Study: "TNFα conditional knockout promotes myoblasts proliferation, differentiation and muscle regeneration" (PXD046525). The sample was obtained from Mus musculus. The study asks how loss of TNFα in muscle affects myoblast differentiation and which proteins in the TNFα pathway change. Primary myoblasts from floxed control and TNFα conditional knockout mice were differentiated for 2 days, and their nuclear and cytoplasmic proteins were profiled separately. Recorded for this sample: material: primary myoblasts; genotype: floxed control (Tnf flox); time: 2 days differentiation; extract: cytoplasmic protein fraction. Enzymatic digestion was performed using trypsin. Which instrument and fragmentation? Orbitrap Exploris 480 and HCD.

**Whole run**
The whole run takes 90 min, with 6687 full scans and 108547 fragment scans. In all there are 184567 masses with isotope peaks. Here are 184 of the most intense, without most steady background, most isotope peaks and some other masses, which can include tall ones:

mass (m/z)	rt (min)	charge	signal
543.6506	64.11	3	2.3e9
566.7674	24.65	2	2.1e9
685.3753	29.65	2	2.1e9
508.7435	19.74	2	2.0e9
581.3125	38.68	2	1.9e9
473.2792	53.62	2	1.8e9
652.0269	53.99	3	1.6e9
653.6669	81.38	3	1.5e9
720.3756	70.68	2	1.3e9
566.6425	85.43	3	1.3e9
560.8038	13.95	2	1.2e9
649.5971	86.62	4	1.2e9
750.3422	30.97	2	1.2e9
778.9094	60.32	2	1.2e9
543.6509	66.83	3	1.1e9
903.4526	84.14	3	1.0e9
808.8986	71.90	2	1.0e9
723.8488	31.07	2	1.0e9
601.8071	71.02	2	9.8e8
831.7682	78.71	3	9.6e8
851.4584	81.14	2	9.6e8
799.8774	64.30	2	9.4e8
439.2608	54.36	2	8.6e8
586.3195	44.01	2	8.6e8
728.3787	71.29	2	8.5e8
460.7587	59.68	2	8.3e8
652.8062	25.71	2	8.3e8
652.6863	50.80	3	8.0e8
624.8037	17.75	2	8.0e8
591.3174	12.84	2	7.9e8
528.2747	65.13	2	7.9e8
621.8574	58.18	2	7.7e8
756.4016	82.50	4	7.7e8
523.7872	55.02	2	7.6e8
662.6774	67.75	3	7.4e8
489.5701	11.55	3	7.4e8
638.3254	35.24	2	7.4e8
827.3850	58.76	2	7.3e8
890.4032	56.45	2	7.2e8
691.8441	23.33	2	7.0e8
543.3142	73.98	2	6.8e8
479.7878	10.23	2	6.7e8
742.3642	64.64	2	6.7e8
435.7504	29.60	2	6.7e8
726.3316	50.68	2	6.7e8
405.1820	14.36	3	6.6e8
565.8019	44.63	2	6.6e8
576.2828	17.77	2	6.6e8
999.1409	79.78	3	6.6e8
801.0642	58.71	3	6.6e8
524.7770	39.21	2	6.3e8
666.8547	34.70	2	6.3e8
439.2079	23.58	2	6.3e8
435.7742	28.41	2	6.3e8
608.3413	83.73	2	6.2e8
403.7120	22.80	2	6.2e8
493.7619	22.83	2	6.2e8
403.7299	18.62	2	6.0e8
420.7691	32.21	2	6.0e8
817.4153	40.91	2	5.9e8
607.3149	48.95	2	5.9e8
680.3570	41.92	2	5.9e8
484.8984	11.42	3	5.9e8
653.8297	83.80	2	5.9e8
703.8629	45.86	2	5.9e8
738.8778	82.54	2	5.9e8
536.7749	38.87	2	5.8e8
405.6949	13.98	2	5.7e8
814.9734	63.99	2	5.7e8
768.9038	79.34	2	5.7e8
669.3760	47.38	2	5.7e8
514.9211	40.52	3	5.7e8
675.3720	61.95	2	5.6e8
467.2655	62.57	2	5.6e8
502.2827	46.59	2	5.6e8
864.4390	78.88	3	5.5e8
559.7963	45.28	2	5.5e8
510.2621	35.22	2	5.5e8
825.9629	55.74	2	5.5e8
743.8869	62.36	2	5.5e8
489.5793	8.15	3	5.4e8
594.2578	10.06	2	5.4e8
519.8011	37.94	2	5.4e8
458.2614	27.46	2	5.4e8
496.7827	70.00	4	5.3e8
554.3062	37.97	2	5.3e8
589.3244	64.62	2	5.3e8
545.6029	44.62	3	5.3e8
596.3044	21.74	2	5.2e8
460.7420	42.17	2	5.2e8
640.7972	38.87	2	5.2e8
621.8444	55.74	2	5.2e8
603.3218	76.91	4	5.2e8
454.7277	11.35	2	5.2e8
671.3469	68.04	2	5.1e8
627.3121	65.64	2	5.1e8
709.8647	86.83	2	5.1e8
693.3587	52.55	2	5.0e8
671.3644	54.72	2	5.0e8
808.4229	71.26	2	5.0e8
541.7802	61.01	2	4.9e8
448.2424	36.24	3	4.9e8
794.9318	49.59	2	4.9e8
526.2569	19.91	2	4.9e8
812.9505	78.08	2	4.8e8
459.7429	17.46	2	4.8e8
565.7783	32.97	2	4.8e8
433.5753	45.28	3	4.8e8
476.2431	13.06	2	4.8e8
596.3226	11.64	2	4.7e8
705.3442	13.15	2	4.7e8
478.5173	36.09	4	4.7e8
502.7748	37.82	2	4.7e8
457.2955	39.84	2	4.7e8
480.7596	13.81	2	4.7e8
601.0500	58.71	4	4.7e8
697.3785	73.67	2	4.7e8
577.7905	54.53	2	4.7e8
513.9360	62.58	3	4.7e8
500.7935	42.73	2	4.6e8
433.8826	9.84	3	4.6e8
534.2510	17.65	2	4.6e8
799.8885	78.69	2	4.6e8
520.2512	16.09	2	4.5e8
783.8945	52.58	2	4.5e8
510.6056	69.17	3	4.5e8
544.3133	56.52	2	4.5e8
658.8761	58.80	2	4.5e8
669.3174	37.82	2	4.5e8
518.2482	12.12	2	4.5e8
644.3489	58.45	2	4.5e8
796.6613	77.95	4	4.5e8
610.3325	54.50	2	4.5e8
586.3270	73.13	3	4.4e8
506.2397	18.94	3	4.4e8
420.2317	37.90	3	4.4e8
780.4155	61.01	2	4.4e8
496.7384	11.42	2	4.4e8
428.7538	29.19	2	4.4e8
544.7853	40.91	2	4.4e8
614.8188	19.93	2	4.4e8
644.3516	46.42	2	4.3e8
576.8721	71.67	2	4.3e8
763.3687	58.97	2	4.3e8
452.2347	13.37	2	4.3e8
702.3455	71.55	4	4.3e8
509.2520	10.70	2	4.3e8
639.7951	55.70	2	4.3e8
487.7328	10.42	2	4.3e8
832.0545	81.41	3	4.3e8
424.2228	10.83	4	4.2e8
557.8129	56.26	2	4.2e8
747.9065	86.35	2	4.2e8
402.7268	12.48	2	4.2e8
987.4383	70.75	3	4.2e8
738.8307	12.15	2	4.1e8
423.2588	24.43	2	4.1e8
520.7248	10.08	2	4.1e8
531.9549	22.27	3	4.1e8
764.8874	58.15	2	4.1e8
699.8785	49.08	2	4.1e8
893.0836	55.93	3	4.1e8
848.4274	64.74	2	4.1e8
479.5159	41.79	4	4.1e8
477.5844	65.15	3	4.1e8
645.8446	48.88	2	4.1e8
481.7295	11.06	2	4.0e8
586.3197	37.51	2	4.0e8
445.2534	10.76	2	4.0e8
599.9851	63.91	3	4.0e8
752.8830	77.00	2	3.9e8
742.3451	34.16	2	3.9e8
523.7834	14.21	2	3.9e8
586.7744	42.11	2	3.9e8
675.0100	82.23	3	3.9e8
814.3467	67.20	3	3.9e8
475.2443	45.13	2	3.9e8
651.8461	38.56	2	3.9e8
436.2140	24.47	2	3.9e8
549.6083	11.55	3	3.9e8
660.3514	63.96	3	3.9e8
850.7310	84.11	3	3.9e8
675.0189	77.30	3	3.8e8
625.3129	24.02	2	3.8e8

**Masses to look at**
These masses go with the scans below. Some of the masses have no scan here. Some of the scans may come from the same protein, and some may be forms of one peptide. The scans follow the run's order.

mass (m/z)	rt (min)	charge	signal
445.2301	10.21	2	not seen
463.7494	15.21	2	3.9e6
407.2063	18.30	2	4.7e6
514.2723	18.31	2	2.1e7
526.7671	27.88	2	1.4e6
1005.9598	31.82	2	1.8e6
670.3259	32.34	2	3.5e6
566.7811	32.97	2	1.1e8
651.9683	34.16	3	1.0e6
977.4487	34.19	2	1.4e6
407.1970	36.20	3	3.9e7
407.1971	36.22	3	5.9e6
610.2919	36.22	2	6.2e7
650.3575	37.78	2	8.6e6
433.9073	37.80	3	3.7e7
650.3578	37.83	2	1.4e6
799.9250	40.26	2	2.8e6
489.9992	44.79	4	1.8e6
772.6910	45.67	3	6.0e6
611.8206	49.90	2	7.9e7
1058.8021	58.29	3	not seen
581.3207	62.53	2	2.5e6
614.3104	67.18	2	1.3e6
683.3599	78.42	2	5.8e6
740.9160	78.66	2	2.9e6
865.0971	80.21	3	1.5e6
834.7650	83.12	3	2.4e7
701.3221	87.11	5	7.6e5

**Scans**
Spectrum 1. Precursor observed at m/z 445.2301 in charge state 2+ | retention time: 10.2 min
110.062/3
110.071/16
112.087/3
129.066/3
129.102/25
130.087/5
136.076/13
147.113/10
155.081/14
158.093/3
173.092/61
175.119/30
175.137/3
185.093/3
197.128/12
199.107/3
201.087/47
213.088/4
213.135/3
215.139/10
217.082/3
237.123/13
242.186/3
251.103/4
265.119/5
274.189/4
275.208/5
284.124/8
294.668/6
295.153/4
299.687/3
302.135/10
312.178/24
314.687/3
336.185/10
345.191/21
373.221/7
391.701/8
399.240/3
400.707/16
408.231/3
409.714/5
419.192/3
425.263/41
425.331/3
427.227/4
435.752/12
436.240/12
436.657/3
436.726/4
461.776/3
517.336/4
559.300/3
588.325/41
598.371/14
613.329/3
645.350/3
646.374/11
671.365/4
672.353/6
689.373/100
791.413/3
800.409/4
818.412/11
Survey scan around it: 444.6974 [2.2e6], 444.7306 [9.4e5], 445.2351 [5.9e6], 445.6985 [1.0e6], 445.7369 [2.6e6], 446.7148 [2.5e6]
Peaks accounted for: {"175.119": "y1", "312.178": "y2", "425.263": "y3", "588.325": "y4", "294.668": "y4++", "689.373": "y5", "345.191": "y5++", "818.412": "y6", "409.714": "y6++", "201.087": "b2", "302.135": "b3", "158.093": "y1-NH3", "295.153": "y2-NH3", "408.231": "y3-NH3", "671.365": "y5-H2O", "672.353": "y5-NH3", "336.185": "y5-H2O++", "800.409": "y6-H2O", "400.707": "y6-H2O++", "284.124": "b3-H2O", "173.092": "a2", "237.123": "int(TY-CO)", "265.119": "int(TY)", "110.071": "imm H", "112.087": "imm R-NH3", "136.076": "imm Y"}
Shortlist:
  AETYLHR (prob. 99%)

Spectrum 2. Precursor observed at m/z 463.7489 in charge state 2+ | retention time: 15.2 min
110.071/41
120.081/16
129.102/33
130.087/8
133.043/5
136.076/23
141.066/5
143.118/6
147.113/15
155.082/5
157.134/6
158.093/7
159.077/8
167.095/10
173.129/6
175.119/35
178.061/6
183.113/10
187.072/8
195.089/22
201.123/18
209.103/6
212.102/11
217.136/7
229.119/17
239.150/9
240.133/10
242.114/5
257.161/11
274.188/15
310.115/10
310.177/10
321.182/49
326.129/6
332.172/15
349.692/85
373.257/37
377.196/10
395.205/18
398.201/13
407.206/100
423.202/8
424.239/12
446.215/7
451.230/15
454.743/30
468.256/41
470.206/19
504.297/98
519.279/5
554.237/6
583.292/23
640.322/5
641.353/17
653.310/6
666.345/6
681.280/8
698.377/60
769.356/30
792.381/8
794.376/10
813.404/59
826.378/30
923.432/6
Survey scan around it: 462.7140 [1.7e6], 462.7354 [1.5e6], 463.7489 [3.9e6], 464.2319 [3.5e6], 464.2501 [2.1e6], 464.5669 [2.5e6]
Peaks accounted for: {"175.119": "y1", "274.188": "y2", "373.257": "y3", "504.297": "y4", "641.353": "y5", "321.182": "y5++", "698.377": "y6", "349.692": "y6++", "813.404": "y7", "407.206": "y7++", "229.119": "b2", "423.202": "b4", "212.102": "b4++", "554.237": "b5", "653.310": "b6", "158.093": "y1-NH3", "257.161": "y2-NH3", "398.201": "y7-H2O++", "201.123": "a2", "395.205": "a4", "454.743": "precursor-H2O++", "195.089": "int(GH)", "310.115": "int(DGH)", "326.129": "int(GHM)", "110.071": "imm H"}
Shortlist:
  LDGHMVVR (prob. 99%)

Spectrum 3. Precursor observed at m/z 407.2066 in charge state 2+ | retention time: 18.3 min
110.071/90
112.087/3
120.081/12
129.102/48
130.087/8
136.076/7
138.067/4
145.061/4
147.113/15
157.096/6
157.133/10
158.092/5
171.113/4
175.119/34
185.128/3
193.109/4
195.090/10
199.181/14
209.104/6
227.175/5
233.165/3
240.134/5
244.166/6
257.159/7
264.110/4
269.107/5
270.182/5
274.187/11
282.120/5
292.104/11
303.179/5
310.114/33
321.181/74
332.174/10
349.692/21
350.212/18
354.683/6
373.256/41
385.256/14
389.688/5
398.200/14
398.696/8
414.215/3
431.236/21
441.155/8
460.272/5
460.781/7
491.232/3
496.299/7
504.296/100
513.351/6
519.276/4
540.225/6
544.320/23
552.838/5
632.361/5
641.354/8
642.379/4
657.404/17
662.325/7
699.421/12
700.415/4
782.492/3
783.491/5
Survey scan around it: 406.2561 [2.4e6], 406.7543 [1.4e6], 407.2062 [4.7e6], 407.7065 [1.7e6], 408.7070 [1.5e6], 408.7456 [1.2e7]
Compared with scan 2, this peptide measures about 113.08 Da lighter. Shared peaks include that scan's y1, y2, y3, y4, y5, y5++ and y6++. Moved by the same mass: that scan's b4 to 310.114 (b3 here), b5 to 441.155 (b4 here), b6 to 540.225 (b5 here).
Peaks accounted for: {"175.119": "y1", "274.187": "y2", "373.256": "y3", "504.296": "y4", "641.354": "y5", "321.181": "y5++", "349.692": "y6++", "310.114": "b3", "441.155": "b4", "540.225": "b5", "158.092": "y1-NH3", "257.159": "y2-NH3", "292.104": "b3-H2O", "145.061": "a2", "282.120": "a3", "398.200": "precursor-H2O++", "398.696": "precursor-NH3++", "195.090": "int(GH)", "269.107": "int(HM)", "110.071": "imm H", "112.087": "imm R-NH3"}
Shortlist:
  DGHMVVR (prob. 99%)

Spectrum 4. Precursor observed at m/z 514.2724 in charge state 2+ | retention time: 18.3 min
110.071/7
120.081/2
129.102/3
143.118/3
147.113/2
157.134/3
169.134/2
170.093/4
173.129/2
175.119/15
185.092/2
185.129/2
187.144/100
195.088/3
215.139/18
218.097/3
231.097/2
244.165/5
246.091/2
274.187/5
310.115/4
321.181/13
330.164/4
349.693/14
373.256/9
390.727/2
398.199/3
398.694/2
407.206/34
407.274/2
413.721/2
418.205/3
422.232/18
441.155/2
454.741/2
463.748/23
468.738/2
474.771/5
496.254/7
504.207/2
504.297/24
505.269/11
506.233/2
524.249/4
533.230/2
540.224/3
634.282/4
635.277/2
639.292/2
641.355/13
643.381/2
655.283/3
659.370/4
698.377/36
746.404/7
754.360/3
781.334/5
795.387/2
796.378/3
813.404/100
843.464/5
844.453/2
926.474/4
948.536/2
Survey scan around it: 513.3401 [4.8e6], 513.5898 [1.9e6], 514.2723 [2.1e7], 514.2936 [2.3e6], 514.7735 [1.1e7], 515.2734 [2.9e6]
Against scan 2, this peptide measures about 101.05 Da heavier. Shared peaks include scan 2's y3, y4, y5, y5++, y6, y6++, y7 and y7++. Shifted by that mass: that scan's b2 to 330.164 (b3 here), b4 to 524.249 (b5 here), b5 to 655.283 (b6 here), b6 to 754.360 (b7 here).
Peaks accounted for: {"175.119": "y1", "274.187": "y2", "373.256": "y3", "504.297": "y4", "641.355": "y5", "321.181": "y5++", "698.377": "y6", "349.693": "y6++", "813.404": "y7", "407.206": "y7++", "463.748": "y8++", "215.139": "b2", "330.164": "b3", "524.249": "b5", "655.283": "b6", "754.360": "b7", "795.387": "y7-H2O", "796.378": "y7-NH3", "398.199": "y7-H2O++", "398.694": "y7-NH3++", "454.741": "y8-H2O++", "506.233": "b5-H2O", "187.144": "a2", "496.254": "a5", "505.269": "precursor-H2O++", "195.088": "int(GH)", "310.115": "int(DGH)", "441.155": "int(DGHM)", "110.071": "imm H"}
Shortlist:
  TLDGHMVVR (prob. 99%)

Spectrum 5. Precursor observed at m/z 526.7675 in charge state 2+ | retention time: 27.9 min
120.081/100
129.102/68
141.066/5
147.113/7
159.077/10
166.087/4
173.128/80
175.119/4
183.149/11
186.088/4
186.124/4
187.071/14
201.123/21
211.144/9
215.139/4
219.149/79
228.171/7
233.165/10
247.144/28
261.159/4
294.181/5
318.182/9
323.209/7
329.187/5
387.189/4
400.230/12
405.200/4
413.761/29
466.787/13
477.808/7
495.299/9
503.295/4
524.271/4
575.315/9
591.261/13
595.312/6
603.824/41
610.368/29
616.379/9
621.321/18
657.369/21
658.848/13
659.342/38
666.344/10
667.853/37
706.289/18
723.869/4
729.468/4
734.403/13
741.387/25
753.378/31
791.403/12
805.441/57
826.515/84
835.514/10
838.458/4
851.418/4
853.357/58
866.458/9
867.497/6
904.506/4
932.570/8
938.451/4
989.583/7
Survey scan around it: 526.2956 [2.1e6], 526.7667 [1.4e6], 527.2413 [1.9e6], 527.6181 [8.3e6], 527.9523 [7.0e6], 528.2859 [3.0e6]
Peaks accounted for: {"147.113": "y1", "294.181": "y2", "524.271": "y4", "595.312": "y5", "666.344": "y6", "753.378": "y7", "866.458": "y8", "187.071": "b2", "387.189": "b4", "129.102": "y1-H2O", "159.077": "a2", "120.081": "imm F"}
Shortlist:
  GEISAATEFK (prob. 95%)

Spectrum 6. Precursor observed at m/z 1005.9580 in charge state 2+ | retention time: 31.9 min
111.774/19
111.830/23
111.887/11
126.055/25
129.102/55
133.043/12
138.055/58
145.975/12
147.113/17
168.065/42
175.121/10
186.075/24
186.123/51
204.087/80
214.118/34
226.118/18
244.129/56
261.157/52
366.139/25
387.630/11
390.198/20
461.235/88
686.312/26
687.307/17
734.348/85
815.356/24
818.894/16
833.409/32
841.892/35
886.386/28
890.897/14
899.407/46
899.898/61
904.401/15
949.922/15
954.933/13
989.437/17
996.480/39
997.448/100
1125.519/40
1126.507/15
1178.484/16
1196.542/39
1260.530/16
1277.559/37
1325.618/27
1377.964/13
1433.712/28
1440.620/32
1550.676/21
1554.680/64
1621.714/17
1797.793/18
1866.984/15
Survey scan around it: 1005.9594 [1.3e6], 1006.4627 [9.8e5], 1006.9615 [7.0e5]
Peaks accounted for: {"147.113": "y1", "261.157": "y2", "390.198": "y3", "461.235": "y4", "734.348": "y6", "833.409": "y7", "996.480": "y8", "1125.519": "y9", "1196.542": "y10", "1325.618": "y11", "1440.620": "y12", "1554.680": "y13", "841.892": "y14++", "1797.793": "y15", "899.407": "y15++", "214.118": "b2", "686.312": "b6", "815.356": "b7", "886.386": "b8", "1178.484": "b10", "1277.559": "b11", "1550.676": "b13", "1621.714": "b14", "129.102": "y1-H2O", "244.129": "y2-NH3", "890.897": "y15-NH3++", "1260.530": "b11-NH3", "186.123": "a2", "997.448": "precursor-NH3++", "133.043": "imm C(cam)"}
Shortlist:
  NVDKNDEAEYVC[Carbamidomethyl]IAENK (prob. 99%)

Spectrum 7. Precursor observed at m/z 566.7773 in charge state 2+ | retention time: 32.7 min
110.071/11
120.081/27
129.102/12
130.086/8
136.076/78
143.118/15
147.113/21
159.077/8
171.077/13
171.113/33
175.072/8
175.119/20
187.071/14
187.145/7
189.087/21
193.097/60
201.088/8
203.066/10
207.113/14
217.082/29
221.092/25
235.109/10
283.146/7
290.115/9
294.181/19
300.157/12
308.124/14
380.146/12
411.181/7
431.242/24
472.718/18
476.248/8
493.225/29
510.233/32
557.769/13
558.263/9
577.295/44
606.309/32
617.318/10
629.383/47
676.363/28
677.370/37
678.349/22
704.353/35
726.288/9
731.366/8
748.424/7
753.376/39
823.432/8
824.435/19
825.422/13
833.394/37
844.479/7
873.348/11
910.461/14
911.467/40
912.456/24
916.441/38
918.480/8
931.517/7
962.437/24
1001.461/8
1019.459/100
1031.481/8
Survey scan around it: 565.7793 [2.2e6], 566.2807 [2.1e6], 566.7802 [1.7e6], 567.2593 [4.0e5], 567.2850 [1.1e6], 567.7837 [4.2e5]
Peaks accounted for: {"147.113": "y1", "294.181": "y2", "431.242": "y3", "617.318": "y4", "704.353": "y5", "833.394": "y6", "962.437": "y7", "1019.459": "y8", "510.233": "y8++", "171.113": "b2", "300.157": "b3", "129.102": "y1-H2O", "130.086": "y1-NH3", "472.718": "y7-H2O++", "143.118": "a2", "557.769": "precursor-H2O++", "558.263": "precursor-NH3++", "110.071": "imm H", "120.081": "imm F"}
Shortlist:
  LGEESWHFK (prob. 99%)

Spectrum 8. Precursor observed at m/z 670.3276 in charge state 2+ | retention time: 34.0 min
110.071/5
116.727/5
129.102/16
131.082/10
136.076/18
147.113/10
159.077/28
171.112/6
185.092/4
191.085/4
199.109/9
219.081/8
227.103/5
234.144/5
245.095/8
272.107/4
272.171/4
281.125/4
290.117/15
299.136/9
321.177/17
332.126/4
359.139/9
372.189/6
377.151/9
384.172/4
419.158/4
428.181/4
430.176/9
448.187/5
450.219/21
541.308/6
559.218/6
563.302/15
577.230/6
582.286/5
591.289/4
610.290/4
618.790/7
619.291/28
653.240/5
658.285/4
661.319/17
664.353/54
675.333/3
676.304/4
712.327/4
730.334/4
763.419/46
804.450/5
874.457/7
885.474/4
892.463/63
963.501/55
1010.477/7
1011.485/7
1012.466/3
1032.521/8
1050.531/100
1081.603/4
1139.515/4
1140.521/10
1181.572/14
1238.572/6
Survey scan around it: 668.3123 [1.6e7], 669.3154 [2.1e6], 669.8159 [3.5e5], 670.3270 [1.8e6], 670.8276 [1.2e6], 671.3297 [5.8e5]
Peaks accounted for: {"147.113": "y1", "892.463": "y7", "963.501": "y8", "1050.531": "y9", "219.081": "b2", "290.117": "b3", "377.151": "b4", "448.187": "b5", "129.102": "y1-H2O", "874.457": "y7-H2O", "1032.521": "y9-H2O", "272.107": "b3-H2O", "359.139": "b4-H2O", "430.176": "b5-H2O", "191.085": "a2", "661.319": "precursor-H2O++", "131.082": "int(AS-CO)", "159.077": "int(AS)"}
Shortlist:
  M[Oxidation]AASATQC[Carbamidomethyl]RVTK (prob. 45%)

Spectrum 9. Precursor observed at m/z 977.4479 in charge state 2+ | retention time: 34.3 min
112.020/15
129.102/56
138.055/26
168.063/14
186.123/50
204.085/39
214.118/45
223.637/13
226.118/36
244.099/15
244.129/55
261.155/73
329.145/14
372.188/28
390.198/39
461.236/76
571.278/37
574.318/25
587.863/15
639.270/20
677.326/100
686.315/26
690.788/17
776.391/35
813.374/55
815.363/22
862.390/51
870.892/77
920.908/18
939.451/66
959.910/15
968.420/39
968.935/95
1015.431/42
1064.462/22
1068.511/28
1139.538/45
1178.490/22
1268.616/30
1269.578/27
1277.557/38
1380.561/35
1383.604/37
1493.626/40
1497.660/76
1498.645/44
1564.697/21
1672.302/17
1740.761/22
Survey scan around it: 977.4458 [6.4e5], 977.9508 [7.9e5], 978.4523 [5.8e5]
Relative to scan 6, this peptide measures about 57.02 Da lighter. The peaks in common include scan 6's b2, b6, b7, b10, b11, y2, y3 and y4. Shifted by that mass: that scan's b14 to 1564.697, y6 to 677.326, y7 to 776.391, y8 to 939.451, y9 to 1068.511.
Peaks accounted for: {"261.155": "y2", "390.198": "y3", "461.236": "y4", "574.318": "y5", "677.326": "y6", "776.391": "y7", "939.451": "y8", "1068.511": "y9", "1139.538": "y10", "1383.604": "y12", "1497.660": "y13", "813.374": "y14++", "1740.761": "y15", "870.892": "y15++", "214.118": "b2", "329.145": "b3", "571.278": "b5", "686.315": "b6", "815.363": "b7", "1015.431": "b9", "1178.490": "b10", "1277.557": "b11", "1380.561": "b12", "690.788": "b12++", "1564.697": "b14", "129.102": "y1-H2O", "244.129": "y2-NH3", "372.188": "y3-H2O", "862.390": "y15-NH3++", "186.123": "a2", "968.935": "precursor-NH3++"}
Shortlist:
  NVDKNDEAEYVCIAENK (prob. 99%)

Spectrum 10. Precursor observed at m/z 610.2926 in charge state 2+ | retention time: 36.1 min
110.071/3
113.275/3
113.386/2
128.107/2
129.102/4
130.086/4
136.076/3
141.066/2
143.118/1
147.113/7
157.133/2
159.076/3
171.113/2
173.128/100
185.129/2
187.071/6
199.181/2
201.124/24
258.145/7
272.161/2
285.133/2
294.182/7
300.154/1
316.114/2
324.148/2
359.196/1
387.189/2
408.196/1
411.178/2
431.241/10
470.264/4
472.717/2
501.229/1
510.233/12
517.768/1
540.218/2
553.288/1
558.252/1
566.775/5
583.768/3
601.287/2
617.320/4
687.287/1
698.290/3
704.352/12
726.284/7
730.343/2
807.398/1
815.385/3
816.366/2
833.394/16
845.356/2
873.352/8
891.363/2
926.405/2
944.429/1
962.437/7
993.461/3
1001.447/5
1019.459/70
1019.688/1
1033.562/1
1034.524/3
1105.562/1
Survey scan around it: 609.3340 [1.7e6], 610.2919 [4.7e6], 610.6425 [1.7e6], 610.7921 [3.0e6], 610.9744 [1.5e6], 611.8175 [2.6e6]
Relative to scan 7, this peptide measures about 87.03 Da heavier. Shared peaks include scan 7's y2, y3, y4, y5, y6, y7, y8 and y8++. Moved by the same mass: scan 7's b2 to 258.145 (b3 here), b3 to 387.189 (b4 here).
Peaks accounted for: {"147.113": "y1", "294.182": "y2", "431.241": "y3", "617.320": "y4", "704.352": "y5", "833.394": "y6", "962.437": "y7", "1019.459": "y8", "510.233": "y8++", "566.775": "y9++", "201.124": "b2", "258.145": "b3", "387.189": "b4", "926.405": "b8", "129.102": "y1-H2O", "130.086": "y1-NH3", "815.385": "y6-H2O", "816.366": "y6-NH3", "408.196": "y6-H2O++", "944.429": "y7-H2O", "472.717": "y7-H2O++", "1001.447": "y8-H2O", "501.229": "y8-H2O++", "173.128": "a2", "601.287": "precursor-H2O++", "143.118": "int(LG-CO)", "159.076": "int(GE-CO)", "171.113": "int(LG)", "187.071": "int(GE)", "285.133": "int(HF)", "300.154": "int(LGE)", "316.114": "int(GEE)", "324.148": "int(WH)", "411.178": "int(SWH)", "540.218": "int(ESWH)", "110.071": "imm H"}
Shortlist:
  SLGEESWHFK (prob. 99%)

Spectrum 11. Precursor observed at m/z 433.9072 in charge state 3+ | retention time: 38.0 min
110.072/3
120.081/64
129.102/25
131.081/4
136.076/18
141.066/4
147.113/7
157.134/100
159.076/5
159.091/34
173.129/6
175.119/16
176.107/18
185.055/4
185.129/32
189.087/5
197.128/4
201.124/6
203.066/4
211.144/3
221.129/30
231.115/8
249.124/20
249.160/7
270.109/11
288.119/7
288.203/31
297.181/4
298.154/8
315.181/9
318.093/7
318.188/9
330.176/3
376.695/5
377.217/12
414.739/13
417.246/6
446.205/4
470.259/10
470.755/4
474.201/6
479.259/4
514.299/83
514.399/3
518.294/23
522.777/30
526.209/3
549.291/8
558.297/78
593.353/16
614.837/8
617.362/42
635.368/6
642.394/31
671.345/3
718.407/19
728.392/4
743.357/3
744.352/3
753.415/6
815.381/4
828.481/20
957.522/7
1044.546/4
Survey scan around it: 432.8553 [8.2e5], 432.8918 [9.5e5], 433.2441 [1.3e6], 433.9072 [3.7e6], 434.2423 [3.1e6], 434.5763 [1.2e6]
Peaks accounted for: {"175.119": "y1", "288.203": "y2", "417.246": "y3", "514.299": "y4", "642.394": "y5", "828.481": "y6", "414.739": "y6++", "957.522": "y7", "479.259": "y7++", "1044.546": "y8", "522.777": "y8++", "558.297": "y9++", "614.837": "y10++", "185.129": "b2", "470.259": "y7-H2O++", "549.291": "y9-H2O++", "157.134": "a2", "131.081": "int(AS-CO)", "141.066": "int(AS-H2O)", "159.076": "int(AS)", "270.109": "int(ASE-H2O)", "288.119": "int(ASE)", "315.181": "int(WK)", "474.201": "int(ASEW)", "159.091": "imm W"}
Shortlist:
  ALASEWKPEIR (prob. 99%)

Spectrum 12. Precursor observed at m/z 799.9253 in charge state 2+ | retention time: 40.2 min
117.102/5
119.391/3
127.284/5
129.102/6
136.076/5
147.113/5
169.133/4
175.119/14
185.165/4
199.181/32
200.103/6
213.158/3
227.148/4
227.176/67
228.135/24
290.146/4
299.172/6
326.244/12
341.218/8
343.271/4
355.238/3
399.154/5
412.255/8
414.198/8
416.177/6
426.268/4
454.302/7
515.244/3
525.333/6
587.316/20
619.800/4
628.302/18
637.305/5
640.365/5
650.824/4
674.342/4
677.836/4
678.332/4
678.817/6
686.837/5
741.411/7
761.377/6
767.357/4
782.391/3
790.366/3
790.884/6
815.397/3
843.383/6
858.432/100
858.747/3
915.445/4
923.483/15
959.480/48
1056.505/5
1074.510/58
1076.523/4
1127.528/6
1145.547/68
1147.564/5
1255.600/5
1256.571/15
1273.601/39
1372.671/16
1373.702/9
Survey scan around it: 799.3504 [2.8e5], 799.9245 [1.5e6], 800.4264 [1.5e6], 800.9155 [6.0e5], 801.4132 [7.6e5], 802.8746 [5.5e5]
Peaks accounted for: {"175.119": "y1", "290.146": "y2", "587.316": "y5", "674.342": "y6", "761.377": "y7", "858.432": "y8", "959.480": "y9", "1074.510": "y10", "1145.547": "y11", "1273.601": "y12", "637.305": "y12++", "1372.671": "y13", "686.837": "y13++", "227.176": "b2", "326.244": "b3", "454.302": "b4", "525.333": "b5", "640.365": "b6", "741.411": "b7", "1056.505": "y10-H2O", "1127.528": "y11-H2O", "1255.600": "y12-H2O", "1256.571": "y12-NH3", "628.302": "y12-H2O++", "677.836": "y13-H2O++", "678.332": "y13-NH3++", "199.181": "a2", "185.165": "int(LV-CO)", "200.103": "int(QA)", "213.158": "int(LV)", "228.135": "int(VQ)", "299.172": "int(VQA)", "341.218": "int(LVQ)", "412.255": "int(LVQA)", "414.198": "int(VQAD)", "416.177": "int(QADT)"}
Shortlist:
  ILVQADTPSSPSIDR (prob. 99%)

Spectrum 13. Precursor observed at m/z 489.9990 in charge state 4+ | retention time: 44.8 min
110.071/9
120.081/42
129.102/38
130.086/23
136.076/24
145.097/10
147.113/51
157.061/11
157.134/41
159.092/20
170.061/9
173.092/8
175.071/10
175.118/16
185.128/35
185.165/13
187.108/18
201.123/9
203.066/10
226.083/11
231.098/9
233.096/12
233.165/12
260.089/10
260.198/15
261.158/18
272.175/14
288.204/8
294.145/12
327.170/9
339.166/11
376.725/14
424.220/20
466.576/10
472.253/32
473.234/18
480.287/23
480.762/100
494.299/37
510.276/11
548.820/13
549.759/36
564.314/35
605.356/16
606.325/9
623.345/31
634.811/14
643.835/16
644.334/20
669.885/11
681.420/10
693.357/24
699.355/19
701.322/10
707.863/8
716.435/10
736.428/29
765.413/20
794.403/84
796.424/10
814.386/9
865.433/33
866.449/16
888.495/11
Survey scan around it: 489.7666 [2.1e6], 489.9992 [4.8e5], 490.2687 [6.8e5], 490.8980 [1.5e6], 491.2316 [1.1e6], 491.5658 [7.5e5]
Peaks accounted for: {"175.118": "y1", "272.175": "y2", "888.495": "y7", "643.835": "y10++", "707.863": "y11++", "472.253": "y11+++", "699.355": "y11-NH3++", "226.083": "b2-H2O", "110.071": "imm H", "120.081": "imm F", "136.076": "imm Y", "159.092": "imm W", "644.334": "y10++ isotope"}
Shortlist:
  NEWIQFNHPYVEKPR (prob. 90%)

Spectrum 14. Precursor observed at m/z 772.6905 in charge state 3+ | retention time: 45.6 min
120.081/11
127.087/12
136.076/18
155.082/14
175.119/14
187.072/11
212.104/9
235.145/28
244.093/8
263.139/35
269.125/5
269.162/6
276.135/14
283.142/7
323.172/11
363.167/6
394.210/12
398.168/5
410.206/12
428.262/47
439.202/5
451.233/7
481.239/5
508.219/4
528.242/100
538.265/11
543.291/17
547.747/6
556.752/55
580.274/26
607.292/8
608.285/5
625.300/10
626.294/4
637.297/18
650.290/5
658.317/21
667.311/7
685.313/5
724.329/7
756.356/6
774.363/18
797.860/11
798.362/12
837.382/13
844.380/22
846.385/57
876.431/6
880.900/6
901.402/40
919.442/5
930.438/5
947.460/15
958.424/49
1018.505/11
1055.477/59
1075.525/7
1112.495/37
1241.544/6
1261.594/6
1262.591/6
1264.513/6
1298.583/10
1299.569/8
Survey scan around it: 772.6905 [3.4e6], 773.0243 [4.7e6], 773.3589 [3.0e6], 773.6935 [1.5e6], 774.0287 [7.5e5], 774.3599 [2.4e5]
Peaks accounted for: {"175.119": "y1", "428.262": "y4", "543.291": "y5", "658.317": "y6", "844.380": "y8", "901.402": "y9", "958.424": "y10", "1055.477": "y11", "528.242": "y11++", "1112.495": "y12", "556.752": "y12++", "1241.544": "y13", "797.860": "y18++", "846.385": "y19++", "685.313": "y22+++", "263.139": "b2", "410.206": "b3", "538.265": "b4", "625.300": "b5", "876.431": "b8", "947.460": "b9", "1018.505": "b10", "1075.525": "b11", "1261.594": "b13", "547.747": "y12-H2O++", "837.382": "y19-H2O++", "880.900": "y20-H2O++", "607.292": "b5-H2O", "930.438": "b9-NH3", "235.145": "a2", "127.087": "int(PG-CO)", "155.082": "int(PG)", "187.072": "int(GE)", "212.104": "int(GPG)", "244.093": "int(GEG)", "269.125": "int(GPGG)", "276.135": "int(FQ)", "283.142": "int(PGGA)", "323.172": "int(PPGA)", "363.167": "int(FQS)", "394.210": "int(PPGAA)", "398.168": "int(PGGAD)", "451.233": "int(PPGAAG)", "120.081": "imm F", "136.076": "imm Y", "798.362": "y18++ isotope", "1262.591": "b13 isotope"}
Shortlist:
  VYFQSPPGAAGEGPGGADDDGPVR (prob. 99%)

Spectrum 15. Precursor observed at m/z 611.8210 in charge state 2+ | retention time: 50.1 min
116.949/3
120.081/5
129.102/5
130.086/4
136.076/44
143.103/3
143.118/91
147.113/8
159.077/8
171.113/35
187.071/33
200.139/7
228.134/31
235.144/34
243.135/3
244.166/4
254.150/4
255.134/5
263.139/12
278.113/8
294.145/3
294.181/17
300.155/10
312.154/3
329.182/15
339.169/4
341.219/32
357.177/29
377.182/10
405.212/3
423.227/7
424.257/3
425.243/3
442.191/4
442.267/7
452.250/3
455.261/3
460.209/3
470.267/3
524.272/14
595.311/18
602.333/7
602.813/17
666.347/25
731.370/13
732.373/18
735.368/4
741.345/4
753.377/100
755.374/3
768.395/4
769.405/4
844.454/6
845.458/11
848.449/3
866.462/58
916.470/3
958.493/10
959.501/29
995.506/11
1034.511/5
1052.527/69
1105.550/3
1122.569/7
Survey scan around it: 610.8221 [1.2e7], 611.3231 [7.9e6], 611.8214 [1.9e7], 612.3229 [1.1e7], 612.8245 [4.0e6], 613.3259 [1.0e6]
Compared with scan 5, the neutral mass is about 170.11 Da heavier. Shared peaks include that scan's y1, y2, y4, y5, y6, y7 and y8. Shifted by that mass: scan 5's b2 to 357.177 (b4 here).
Peaks accounted for: {"147.113": "y1", "294.181": "y2", "423.227": "y3", "524.272": "y4", "595.311": "y5", "666.347": "y6", "753.377": "y7", "866.462": "y8", "995.506": "y9", "1052.527": "y10", "171.113": "b2", "228.134": "b3", "357.177": "b4", "129.102": "y1-H2O", "130.086": "y1-NH3", "405.212": "y3-H2O", "735.368": "y7-H2O", "848.449": "y8-H2O", "1034.511": "y10-H2O", "339.169": "b4-H2O", "452.250": "b5-H2O", "143.118": "a2", "200.139": "a3", "329.182": "a4", "602.813": "precursor-H2O++", "159.077": "int(SA)", "187.071": "int(GE)", "243.135": "int(EI)", "300.155": "int(LGE)", "120.081": "imm F"}
Shortlist:
  GLGEISAATEFK (prob. 99%)
Probably mixed in: VYNIEFNPPK, charge 2, m/z 610.82; its peaks: y2 244.166, b2 263.139, y3 341.219, b3 377.182, y4 455.261, y5 602.333, y6 731.370, y7 844.454

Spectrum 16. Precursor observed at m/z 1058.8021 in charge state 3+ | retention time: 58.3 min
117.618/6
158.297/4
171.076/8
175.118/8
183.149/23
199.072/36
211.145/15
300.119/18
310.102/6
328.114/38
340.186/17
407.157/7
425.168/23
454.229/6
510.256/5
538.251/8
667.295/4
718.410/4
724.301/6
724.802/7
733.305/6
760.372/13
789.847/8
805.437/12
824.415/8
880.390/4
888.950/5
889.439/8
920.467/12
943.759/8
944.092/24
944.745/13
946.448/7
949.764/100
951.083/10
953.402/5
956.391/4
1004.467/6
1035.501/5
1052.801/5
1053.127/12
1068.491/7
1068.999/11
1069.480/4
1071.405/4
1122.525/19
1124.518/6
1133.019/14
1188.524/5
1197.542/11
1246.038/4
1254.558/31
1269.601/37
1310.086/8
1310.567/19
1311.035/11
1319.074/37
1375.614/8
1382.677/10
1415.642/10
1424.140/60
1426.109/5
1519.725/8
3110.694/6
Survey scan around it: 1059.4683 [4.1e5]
Peaks accounted for: {"175.118": "y1", "718.410": "y6", "805.437": "y7", "920.467": "y8", "1035.501": "y9", "1122.525": "y10", "1269.601": "y11", "1382.677": "y12", "1519.725": "y13", "760.372": "y13++", "824.415": "y14++", "888.950": "y15++", "946.448": "y16++", "1068.491": "y18++", "1133.019": "y19++", "1197.542": "y20++", "1254.558": "y21++", "1319.074": "y22++", "1375.614": "y23++", "1424.140": "y24++", "949.764": "y24+++", "199.072": "b2", "328.114": "b3", "425.168": "b4", "538.251": "b5", "667.295": "b6", "953.402": "b16++", "1188.524": "y20-H2O++", "1246.038": "y21-NH3++", "1310.086": "y22-H2O++", "1310.567": "y22-NH3++", "1415.642": "y24-NH3++", "310.102": "b3-H2O", "407.157": "b4-H2O", "171.076": "a2", "300.119": "a3", "510.256": "a5", "1052.801": "precursor-H2O+++", "1053.127": "precursor-NH3+++", "183.149": "int(PI-CO)", "211.145": "int(PI)", "340.186": "int(EPI)", "454.229": "int(PIEN)", "1068.999": "y18++ isotope"}
Shortlist:
  [Delta:H(2)C(2)]-DGEPIENEEEDDEKHIFSDDSSELTIR (prob. 90%)

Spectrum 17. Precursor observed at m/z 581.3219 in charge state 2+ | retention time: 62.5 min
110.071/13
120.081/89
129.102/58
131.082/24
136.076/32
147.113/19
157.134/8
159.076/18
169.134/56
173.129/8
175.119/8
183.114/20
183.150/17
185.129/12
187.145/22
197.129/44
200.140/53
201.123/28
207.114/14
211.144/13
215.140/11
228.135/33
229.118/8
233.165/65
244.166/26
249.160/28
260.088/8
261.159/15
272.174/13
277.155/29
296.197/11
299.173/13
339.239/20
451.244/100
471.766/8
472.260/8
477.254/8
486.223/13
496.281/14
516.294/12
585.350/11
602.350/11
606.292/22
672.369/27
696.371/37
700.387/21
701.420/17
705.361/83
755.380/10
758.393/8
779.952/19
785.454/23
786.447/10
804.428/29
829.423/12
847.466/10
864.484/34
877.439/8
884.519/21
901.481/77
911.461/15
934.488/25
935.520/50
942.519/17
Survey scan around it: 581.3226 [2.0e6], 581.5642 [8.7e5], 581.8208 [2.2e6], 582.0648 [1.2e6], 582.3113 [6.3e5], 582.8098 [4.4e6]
Peaks accounted for: {"147.113": "y1", "606.292": "y5", "705.361": "y6", "804.428": "y7", "901.481": "y8", "451.244": "y8++", "261.159": "b2", "129.102": "y1-H2O", "233.165": "a2", "296.197": "int(PVV)", "120.081": "imm F"}
Shortlist:
  LFPVVEAMQK (prob. 99%)

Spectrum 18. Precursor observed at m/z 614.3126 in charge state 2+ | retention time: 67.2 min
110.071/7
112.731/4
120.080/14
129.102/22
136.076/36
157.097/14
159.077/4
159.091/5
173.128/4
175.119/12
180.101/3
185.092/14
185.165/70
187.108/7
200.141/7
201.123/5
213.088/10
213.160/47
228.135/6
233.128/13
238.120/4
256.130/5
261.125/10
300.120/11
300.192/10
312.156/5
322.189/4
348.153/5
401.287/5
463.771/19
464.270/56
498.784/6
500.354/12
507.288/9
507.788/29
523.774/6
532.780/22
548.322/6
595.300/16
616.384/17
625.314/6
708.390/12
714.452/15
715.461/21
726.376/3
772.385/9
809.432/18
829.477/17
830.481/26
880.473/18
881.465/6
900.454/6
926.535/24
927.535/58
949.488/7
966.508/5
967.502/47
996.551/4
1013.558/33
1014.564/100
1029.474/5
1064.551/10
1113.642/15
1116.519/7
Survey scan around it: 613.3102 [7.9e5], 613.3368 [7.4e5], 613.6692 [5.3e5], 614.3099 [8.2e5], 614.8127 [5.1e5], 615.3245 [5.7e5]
Peaks accounted for: {"175.119": "y1", "322.189": "y2", "595.300": "y4", "708.390": "y5", "809.432": "y6", "880.473": "y7", "967.502": "y8", "1064.551": "y9", "532.780": "y9++", "261.125": "b2", "348.153": "b3", "949.488": "y8-H2O", "523.774": "y9-H2O++", "233.128": "a2", "238.120": "int(PSA-H2O)", "256.130": "int(PSA)", "120.080": "imm F", "136.076": "imm Y", "159.091": "imm W"}
Shortlist:
  YPSATISWFR (prob. 99%)

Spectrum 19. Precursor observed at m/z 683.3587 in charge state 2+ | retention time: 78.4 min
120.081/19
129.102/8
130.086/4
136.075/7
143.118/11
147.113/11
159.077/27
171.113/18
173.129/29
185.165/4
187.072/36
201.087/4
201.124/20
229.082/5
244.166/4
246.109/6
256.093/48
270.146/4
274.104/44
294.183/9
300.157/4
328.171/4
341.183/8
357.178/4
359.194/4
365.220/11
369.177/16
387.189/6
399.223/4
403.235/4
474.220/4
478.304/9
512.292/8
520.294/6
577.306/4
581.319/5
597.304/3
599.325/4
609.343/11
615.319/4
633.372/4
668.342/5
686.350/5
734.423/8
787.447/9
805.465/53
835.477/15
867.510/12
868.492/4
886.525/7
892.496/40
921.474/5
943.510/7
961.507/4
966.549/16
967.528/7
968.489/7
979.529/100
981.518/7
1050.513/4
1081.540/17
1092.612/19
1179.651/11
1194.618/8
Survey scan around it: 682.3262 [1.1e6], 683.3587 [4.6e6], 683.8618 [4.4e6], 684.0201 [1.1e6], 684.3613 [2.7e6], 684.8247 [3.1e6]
Peaks accounted for: {"147.113": "y1", "294.183": "y2", "365.220": "y3", "478.304": "y4", "609.343": "y5", "805.465": "y7", "403.235": "y7++", "892.496": "y8", "979.529": "y9", "1092.612": "y10", "1179.651": "y11", "187.072": "b2", "274.104": "b3", "387.189": "b4", "474.220": "b5", "129.102": "y1-H2O", "130.086": "y1-NH3", "581.319": "y11-H2O++", "256.093": "b3-H2O", "369.177": "b4-H2O", "159.077": "a2", "246.109": "a3", "359.194": "a4", "173.129": "int(SL-CO)", "201.124": "int(SL)", "328.171": "int(PVM)", "512.292": "int(PVMLA)", "120.081": "imm F"}
Shortlist:
  DASLSSPVMLAFK (prob. 99%)
Probably mixed in: VALDMTTLTIMR, charge 2, m/z 682.87; its peaks: b2 171.113, b4 399.223, y4 520.294, y5 633.372, y6 734.423, y7 835.477, y9 1081.540, y10 1194.618

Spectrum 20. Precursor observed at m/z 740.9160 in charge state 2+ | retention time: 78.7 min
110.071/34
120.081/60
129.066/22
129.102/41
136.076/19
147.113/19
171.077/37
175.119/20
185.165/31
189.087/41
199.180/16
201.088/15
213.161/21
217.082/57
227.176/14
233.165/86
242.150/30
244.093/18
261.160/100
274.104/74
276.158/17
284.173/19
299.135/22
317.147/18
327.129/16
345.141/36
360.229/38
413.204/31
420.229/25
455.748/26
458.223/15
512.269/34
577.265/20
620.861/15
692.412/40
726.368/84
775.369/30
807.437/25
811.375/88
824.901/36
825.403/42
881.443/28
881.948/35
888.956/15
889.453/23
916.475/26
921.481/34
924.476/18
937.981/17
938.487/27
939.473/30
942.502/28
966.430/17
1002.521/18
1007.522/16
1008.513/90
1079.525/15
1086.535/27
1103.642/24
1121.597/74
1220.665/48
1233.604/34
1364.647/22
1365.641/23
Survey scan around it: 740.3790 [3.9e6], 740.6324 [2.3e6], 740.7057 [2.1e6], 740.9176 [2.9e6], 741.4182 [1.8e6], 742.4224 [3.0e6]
Peaks accounted for: {"175.119": "y1", "692.412": "y5", "807.437": "y6", "921.481": "y7", "1008.513": "y8", "1121.597": "y9", "1220.665": "y10", "261.160": "b2", "360.229": "b3", "233.165": "a2", "120.081": "imm F", "136.076": "imm Y"}
Shortlist:
  FIVLSNN[Deamidated]YLQIR (prob. 98%)

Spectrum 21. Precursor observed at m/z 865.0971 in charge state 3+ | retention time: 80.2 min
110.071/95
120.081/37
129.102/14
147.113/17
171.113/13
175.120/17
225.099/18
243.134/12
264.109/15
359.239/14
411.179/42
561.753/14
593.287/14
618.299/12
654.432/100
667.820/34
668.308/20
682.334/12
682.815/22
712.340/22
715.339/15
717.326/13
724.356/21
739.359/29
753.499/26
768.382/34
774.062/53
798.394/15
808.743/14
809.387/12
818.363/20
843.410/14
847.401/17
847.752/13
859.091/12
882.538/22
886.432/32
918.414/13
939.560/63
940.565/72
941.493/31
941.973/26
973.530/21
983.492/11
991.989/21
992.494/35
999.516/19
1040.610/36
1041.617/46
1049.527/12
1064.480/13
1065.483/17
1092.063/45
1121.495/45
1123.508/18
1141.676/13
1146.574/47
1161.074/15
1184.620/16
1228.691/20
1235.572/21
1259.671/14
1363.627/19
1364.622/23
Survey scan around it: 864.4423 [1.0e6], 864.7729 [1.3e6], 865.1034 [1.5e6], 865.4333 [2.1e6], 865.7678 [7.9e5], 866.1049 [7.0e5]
Peaks accounted for: {"147.113": "y1", "682.334": "y6", "739.359": "y7", "886.432": "y8", "999.516": "y9", "1146.574": "y10", "1259.671": "y11", "843.410": "y15++", "991.989": "y18++", "1092.063": "y20++", "774.062": "y21+++", "411.179": "b3", "712.340": "b6", "809.387": "b7", "667.820": "b12++", "724.356": "b13++", "129.102": "y1-H2O", "983.492": "y18-NH3++", "593.287": "b5-H2O", "715.339": "b13-H2O++", "1049.527": "b19-H2O++", "859.091": "precursor-H2O+++", "110.071": "imm H", "120.081": "imm F", "992.494": "y18++ isotope"}
Shortlist:
  SWHSLTPVSSDHLFLFGGFTTEK (prob. 99%)
Probably mixed in: TFSHELSDFGLESTTGEVPVVAIR, charge 3, m/z 864.44; its peaks: y1 175.120, y3 359.239, y6 654.432, y7 753.499, y8 882.538, y9 939.560, y10 1040.610, b10 1121.495, y12 1228.691

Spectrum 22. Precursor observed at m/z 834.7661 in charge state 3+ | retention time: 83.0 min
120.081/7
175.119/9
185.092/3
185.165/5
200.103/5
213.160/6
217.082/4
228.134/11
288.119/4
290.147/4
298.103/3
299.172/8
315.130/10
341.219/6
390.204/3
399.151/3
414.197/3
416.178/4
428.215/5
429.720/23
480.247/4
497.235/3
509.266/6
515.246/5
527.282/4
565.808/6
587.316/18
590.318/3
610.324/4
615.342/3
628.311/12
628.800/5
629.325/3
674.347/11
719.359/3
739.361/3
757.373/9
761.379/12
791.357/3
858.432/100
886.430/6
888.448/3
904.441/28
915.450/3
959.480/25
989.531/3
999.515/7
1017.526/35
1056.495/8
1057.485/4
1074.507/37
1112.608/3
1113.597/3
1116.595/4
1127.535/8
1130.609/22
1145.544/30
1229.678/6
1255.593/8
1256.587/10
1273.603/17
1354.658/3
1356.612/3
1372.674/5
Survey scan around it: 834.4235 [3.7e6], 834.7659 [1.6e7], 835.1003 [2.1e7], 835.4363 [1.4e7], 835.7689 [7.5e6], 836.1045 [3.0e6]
Relative to scan 12, the neutral mass is about 903.44 Da heavier. Recurring here: scan 12's y6, y7, y8, y9, y10, y11, y12 and y13. Moved by the same mass: that scan's b2 to 1130.609 (b10 here), b3 to 1229.678 (b11 here).
Peaks accounted for: {"175.119": "y1", "290.147": "y2", "587.316": "y5", "674.347": "y6", "761.379": "y7", "858.432": "y8", "429.720": "y8++", "959.480": "y9", "480.247": "y9++", "1074.507": "y10", "1145.544": "y11", "1273.603": "y12", "1372.674": "y13", "299.172": "b3", "428.215": "b4", "515.246": "b5", "757.373": "b7", "904.441": "b8", "1017.526": "b9", "1130.609": "b10", "1229.678": "b11", "1056.495": "y10-H2O", "1057.485": "y10-NH3", "1127.535": "y11-H2O", "1255.593": "y12-H2O", "1256.587": "y12-NH3", "1354.658": "y13-H2O", "497.235": "b5-H2O", "610.324": "b6-H2O", "739.361": "b7-H2O", "886.430": "b8-H2O", "999.515": "b9-H2O", "1112.608": "b10-H2O", "989.531": "a9", "185.092": "int(PS)", "185.165": "int(LV-CO)", "200.103": "int(QA)", "213.160": "int(LV)", "217.082": "int(ES)", "228.134": "int(VQ)", "288.119": "int(ADT)", "315.130": "int(GQE)", "341.219": "int(LVQ)", "390.204": "int(LEF)", "414.197": "int(VQAD)", "416.178": "int(QADT)", "120.081": "imm F"}
Shortlist:
  IGQESLEFILVQADTPSSPSIDR (prob. 99%)

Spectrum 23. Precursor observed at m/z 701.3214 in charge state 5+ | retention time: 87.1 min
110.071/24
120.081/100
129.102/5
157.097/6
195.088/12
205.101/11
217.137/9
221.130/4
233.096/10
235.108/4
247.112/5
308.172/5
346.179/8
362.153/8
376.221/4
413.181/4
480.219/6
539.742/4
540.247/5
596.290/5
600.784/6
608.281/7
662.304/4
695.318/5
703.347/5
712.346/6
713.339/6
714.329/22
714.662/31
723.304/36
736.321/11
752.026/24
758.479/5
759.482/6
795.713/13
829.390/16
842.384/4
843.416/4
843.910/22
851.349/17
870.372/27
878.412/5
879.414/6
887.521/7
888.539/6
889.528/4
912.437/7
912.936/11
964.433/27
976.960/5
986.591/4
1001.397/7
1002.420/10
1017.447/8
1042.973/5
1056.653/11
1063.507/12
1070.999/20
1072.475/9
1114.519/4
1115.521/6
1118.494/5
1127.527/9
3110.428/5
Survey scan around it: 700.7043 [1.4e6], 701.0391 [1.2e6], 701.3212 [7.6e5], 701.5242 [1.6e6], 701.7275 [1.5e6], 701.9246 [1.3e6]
Peaks accounted for: {"736.321": "y5", "851.349": "y6", "964.433": "y7", "1063.507": "y8", "600.784": "y9++", "843.910": "y13++", "912.437": "y14++", "976.960": "y15++", "695.318": "y16+++", "1070.999": "y17++", "714.329": "y17+++", "1127.527": "y18++", "752.026": "y18+++", "795.713": "y19+++", "829.390": "y20+++", "878.412": "y21+++", "195.088": "b2", "308.172": "b3", "480.219": "b5", "608.281": "b6", "723.304": "b7", "362.153": "b7++", "870.372": "b8", "1017.447": "b9", "1118.494": "b10", "842.384": "a8", "205.101": "int(TM-CO)", "233.096": "int(TM)", "346.179": "int(TMI)", "110.071": "imm H", "120.081": "imm F", "714.662": "y17+++ isotope", "912.936": "y14++ isotope"}
Shortlist:
  GHLGDQDFFTMIGMEHPELFHVLDC[Carbamidomethyl]TWNR (prob. 99%)

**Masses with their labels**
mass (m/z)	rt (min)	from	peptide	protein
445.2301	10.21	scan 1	AETYLHR	Ddx6
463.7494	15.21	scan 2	LDGHMVVR	Ncam1
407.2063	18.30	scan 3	DGHMVVR	Ncam1
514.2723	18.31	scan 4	TLDGHMVVR	Ncam1
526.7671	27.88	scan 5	GEISAATEFK	Ncam1
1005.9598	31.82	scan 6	NVDKNDEAEYVC[Carbamidomethyl]IAENK	Ncam1
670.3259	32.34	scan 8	M[Oxidation]AASATQC[Carbamidomethyl]RVTK (only a guess)	-
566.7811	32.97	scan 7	LGEESWHFK	Ncam1
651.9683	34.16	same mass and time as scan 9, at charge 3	NVDKNDEAEYVCIAENK	Ncam1
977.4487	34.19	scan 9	NVDKNDEAEYVCIAENK	Ncam1
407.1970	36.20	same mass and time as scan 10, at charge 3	SLGEESWHFK	Ncam1
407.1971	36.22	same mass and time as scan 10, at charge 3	SLGEESWHFK	Ncam1
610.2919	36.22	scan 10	SLGEESWHFK	Ncam1
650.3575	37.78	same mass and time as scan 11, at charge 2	ALASEWKPEIR	Ncam1
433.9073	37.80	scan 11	ALASEWKPEIR	Ncam1
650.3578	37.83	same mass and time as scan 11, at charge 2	ALASEWKPEIR	Ncam1
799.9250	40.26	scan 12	ILVQADTPSSPSIDR	Ncam1
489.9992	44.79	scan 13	NEWIQFNHPYVEKPR	Klhdc2
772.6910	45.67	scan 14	VYFQSPPGAAGEGPGGADDDGPVR	Ppp1r14b
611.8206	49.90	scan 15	GLGEISAATEFK	Ncam1
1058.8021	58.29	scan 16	[Delta:H(2)C(2)]-DGEPIENEEEDDEKHIFSDDSSELTIR	Ncam1
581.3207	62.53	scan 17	LFPVVEAMQK	Xxylt1
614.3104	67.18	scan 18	YPSATISWFR	Ncam1
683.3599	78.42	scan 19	DASLSSPVMLAFK	Tsnax
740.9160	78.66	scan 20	FIVLSNN[Deamidated]YLQIR	Ncam1
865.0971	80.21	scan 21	SWHSLTPVSSDHLFLFGGFTTEK	Klhdc2
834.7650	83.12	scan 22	IGQESLEFILVQADTPSSPSIDR	Ncam1
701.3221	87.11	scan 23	GHLGDQDFFTMIGMEHPELFHVLDC[Carbamidomethyl]TWNR	Xxylt1

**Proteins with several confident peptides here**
- Scans 2, 3, 4, 5, 6, 7, 9, 10, 11, 12, 15, 16, 18, 20 and 22: 14 peptides of Neural cell adhesion molecule 1 (Ncam1, P13595). These scans cover residues 166-177, 250-293, 355-363, 432-441, 486-508, 540-549, 584-595 and 641-651 of its 1115 residues.
- Scans 13 and 21: 2 peptides of Kelch domain-containing protein 2 (Klhdc2, Q4G5Y1). These scans cover residues 269-291 and 305-319 of its 406 residues.
- Scans 17 and 23: 2 peptides of Xyloside xylosyltransferase 1 (Xxylt1, Q3U4G3). These scans cover residues 180-189 and 325-353 of its 392 residues.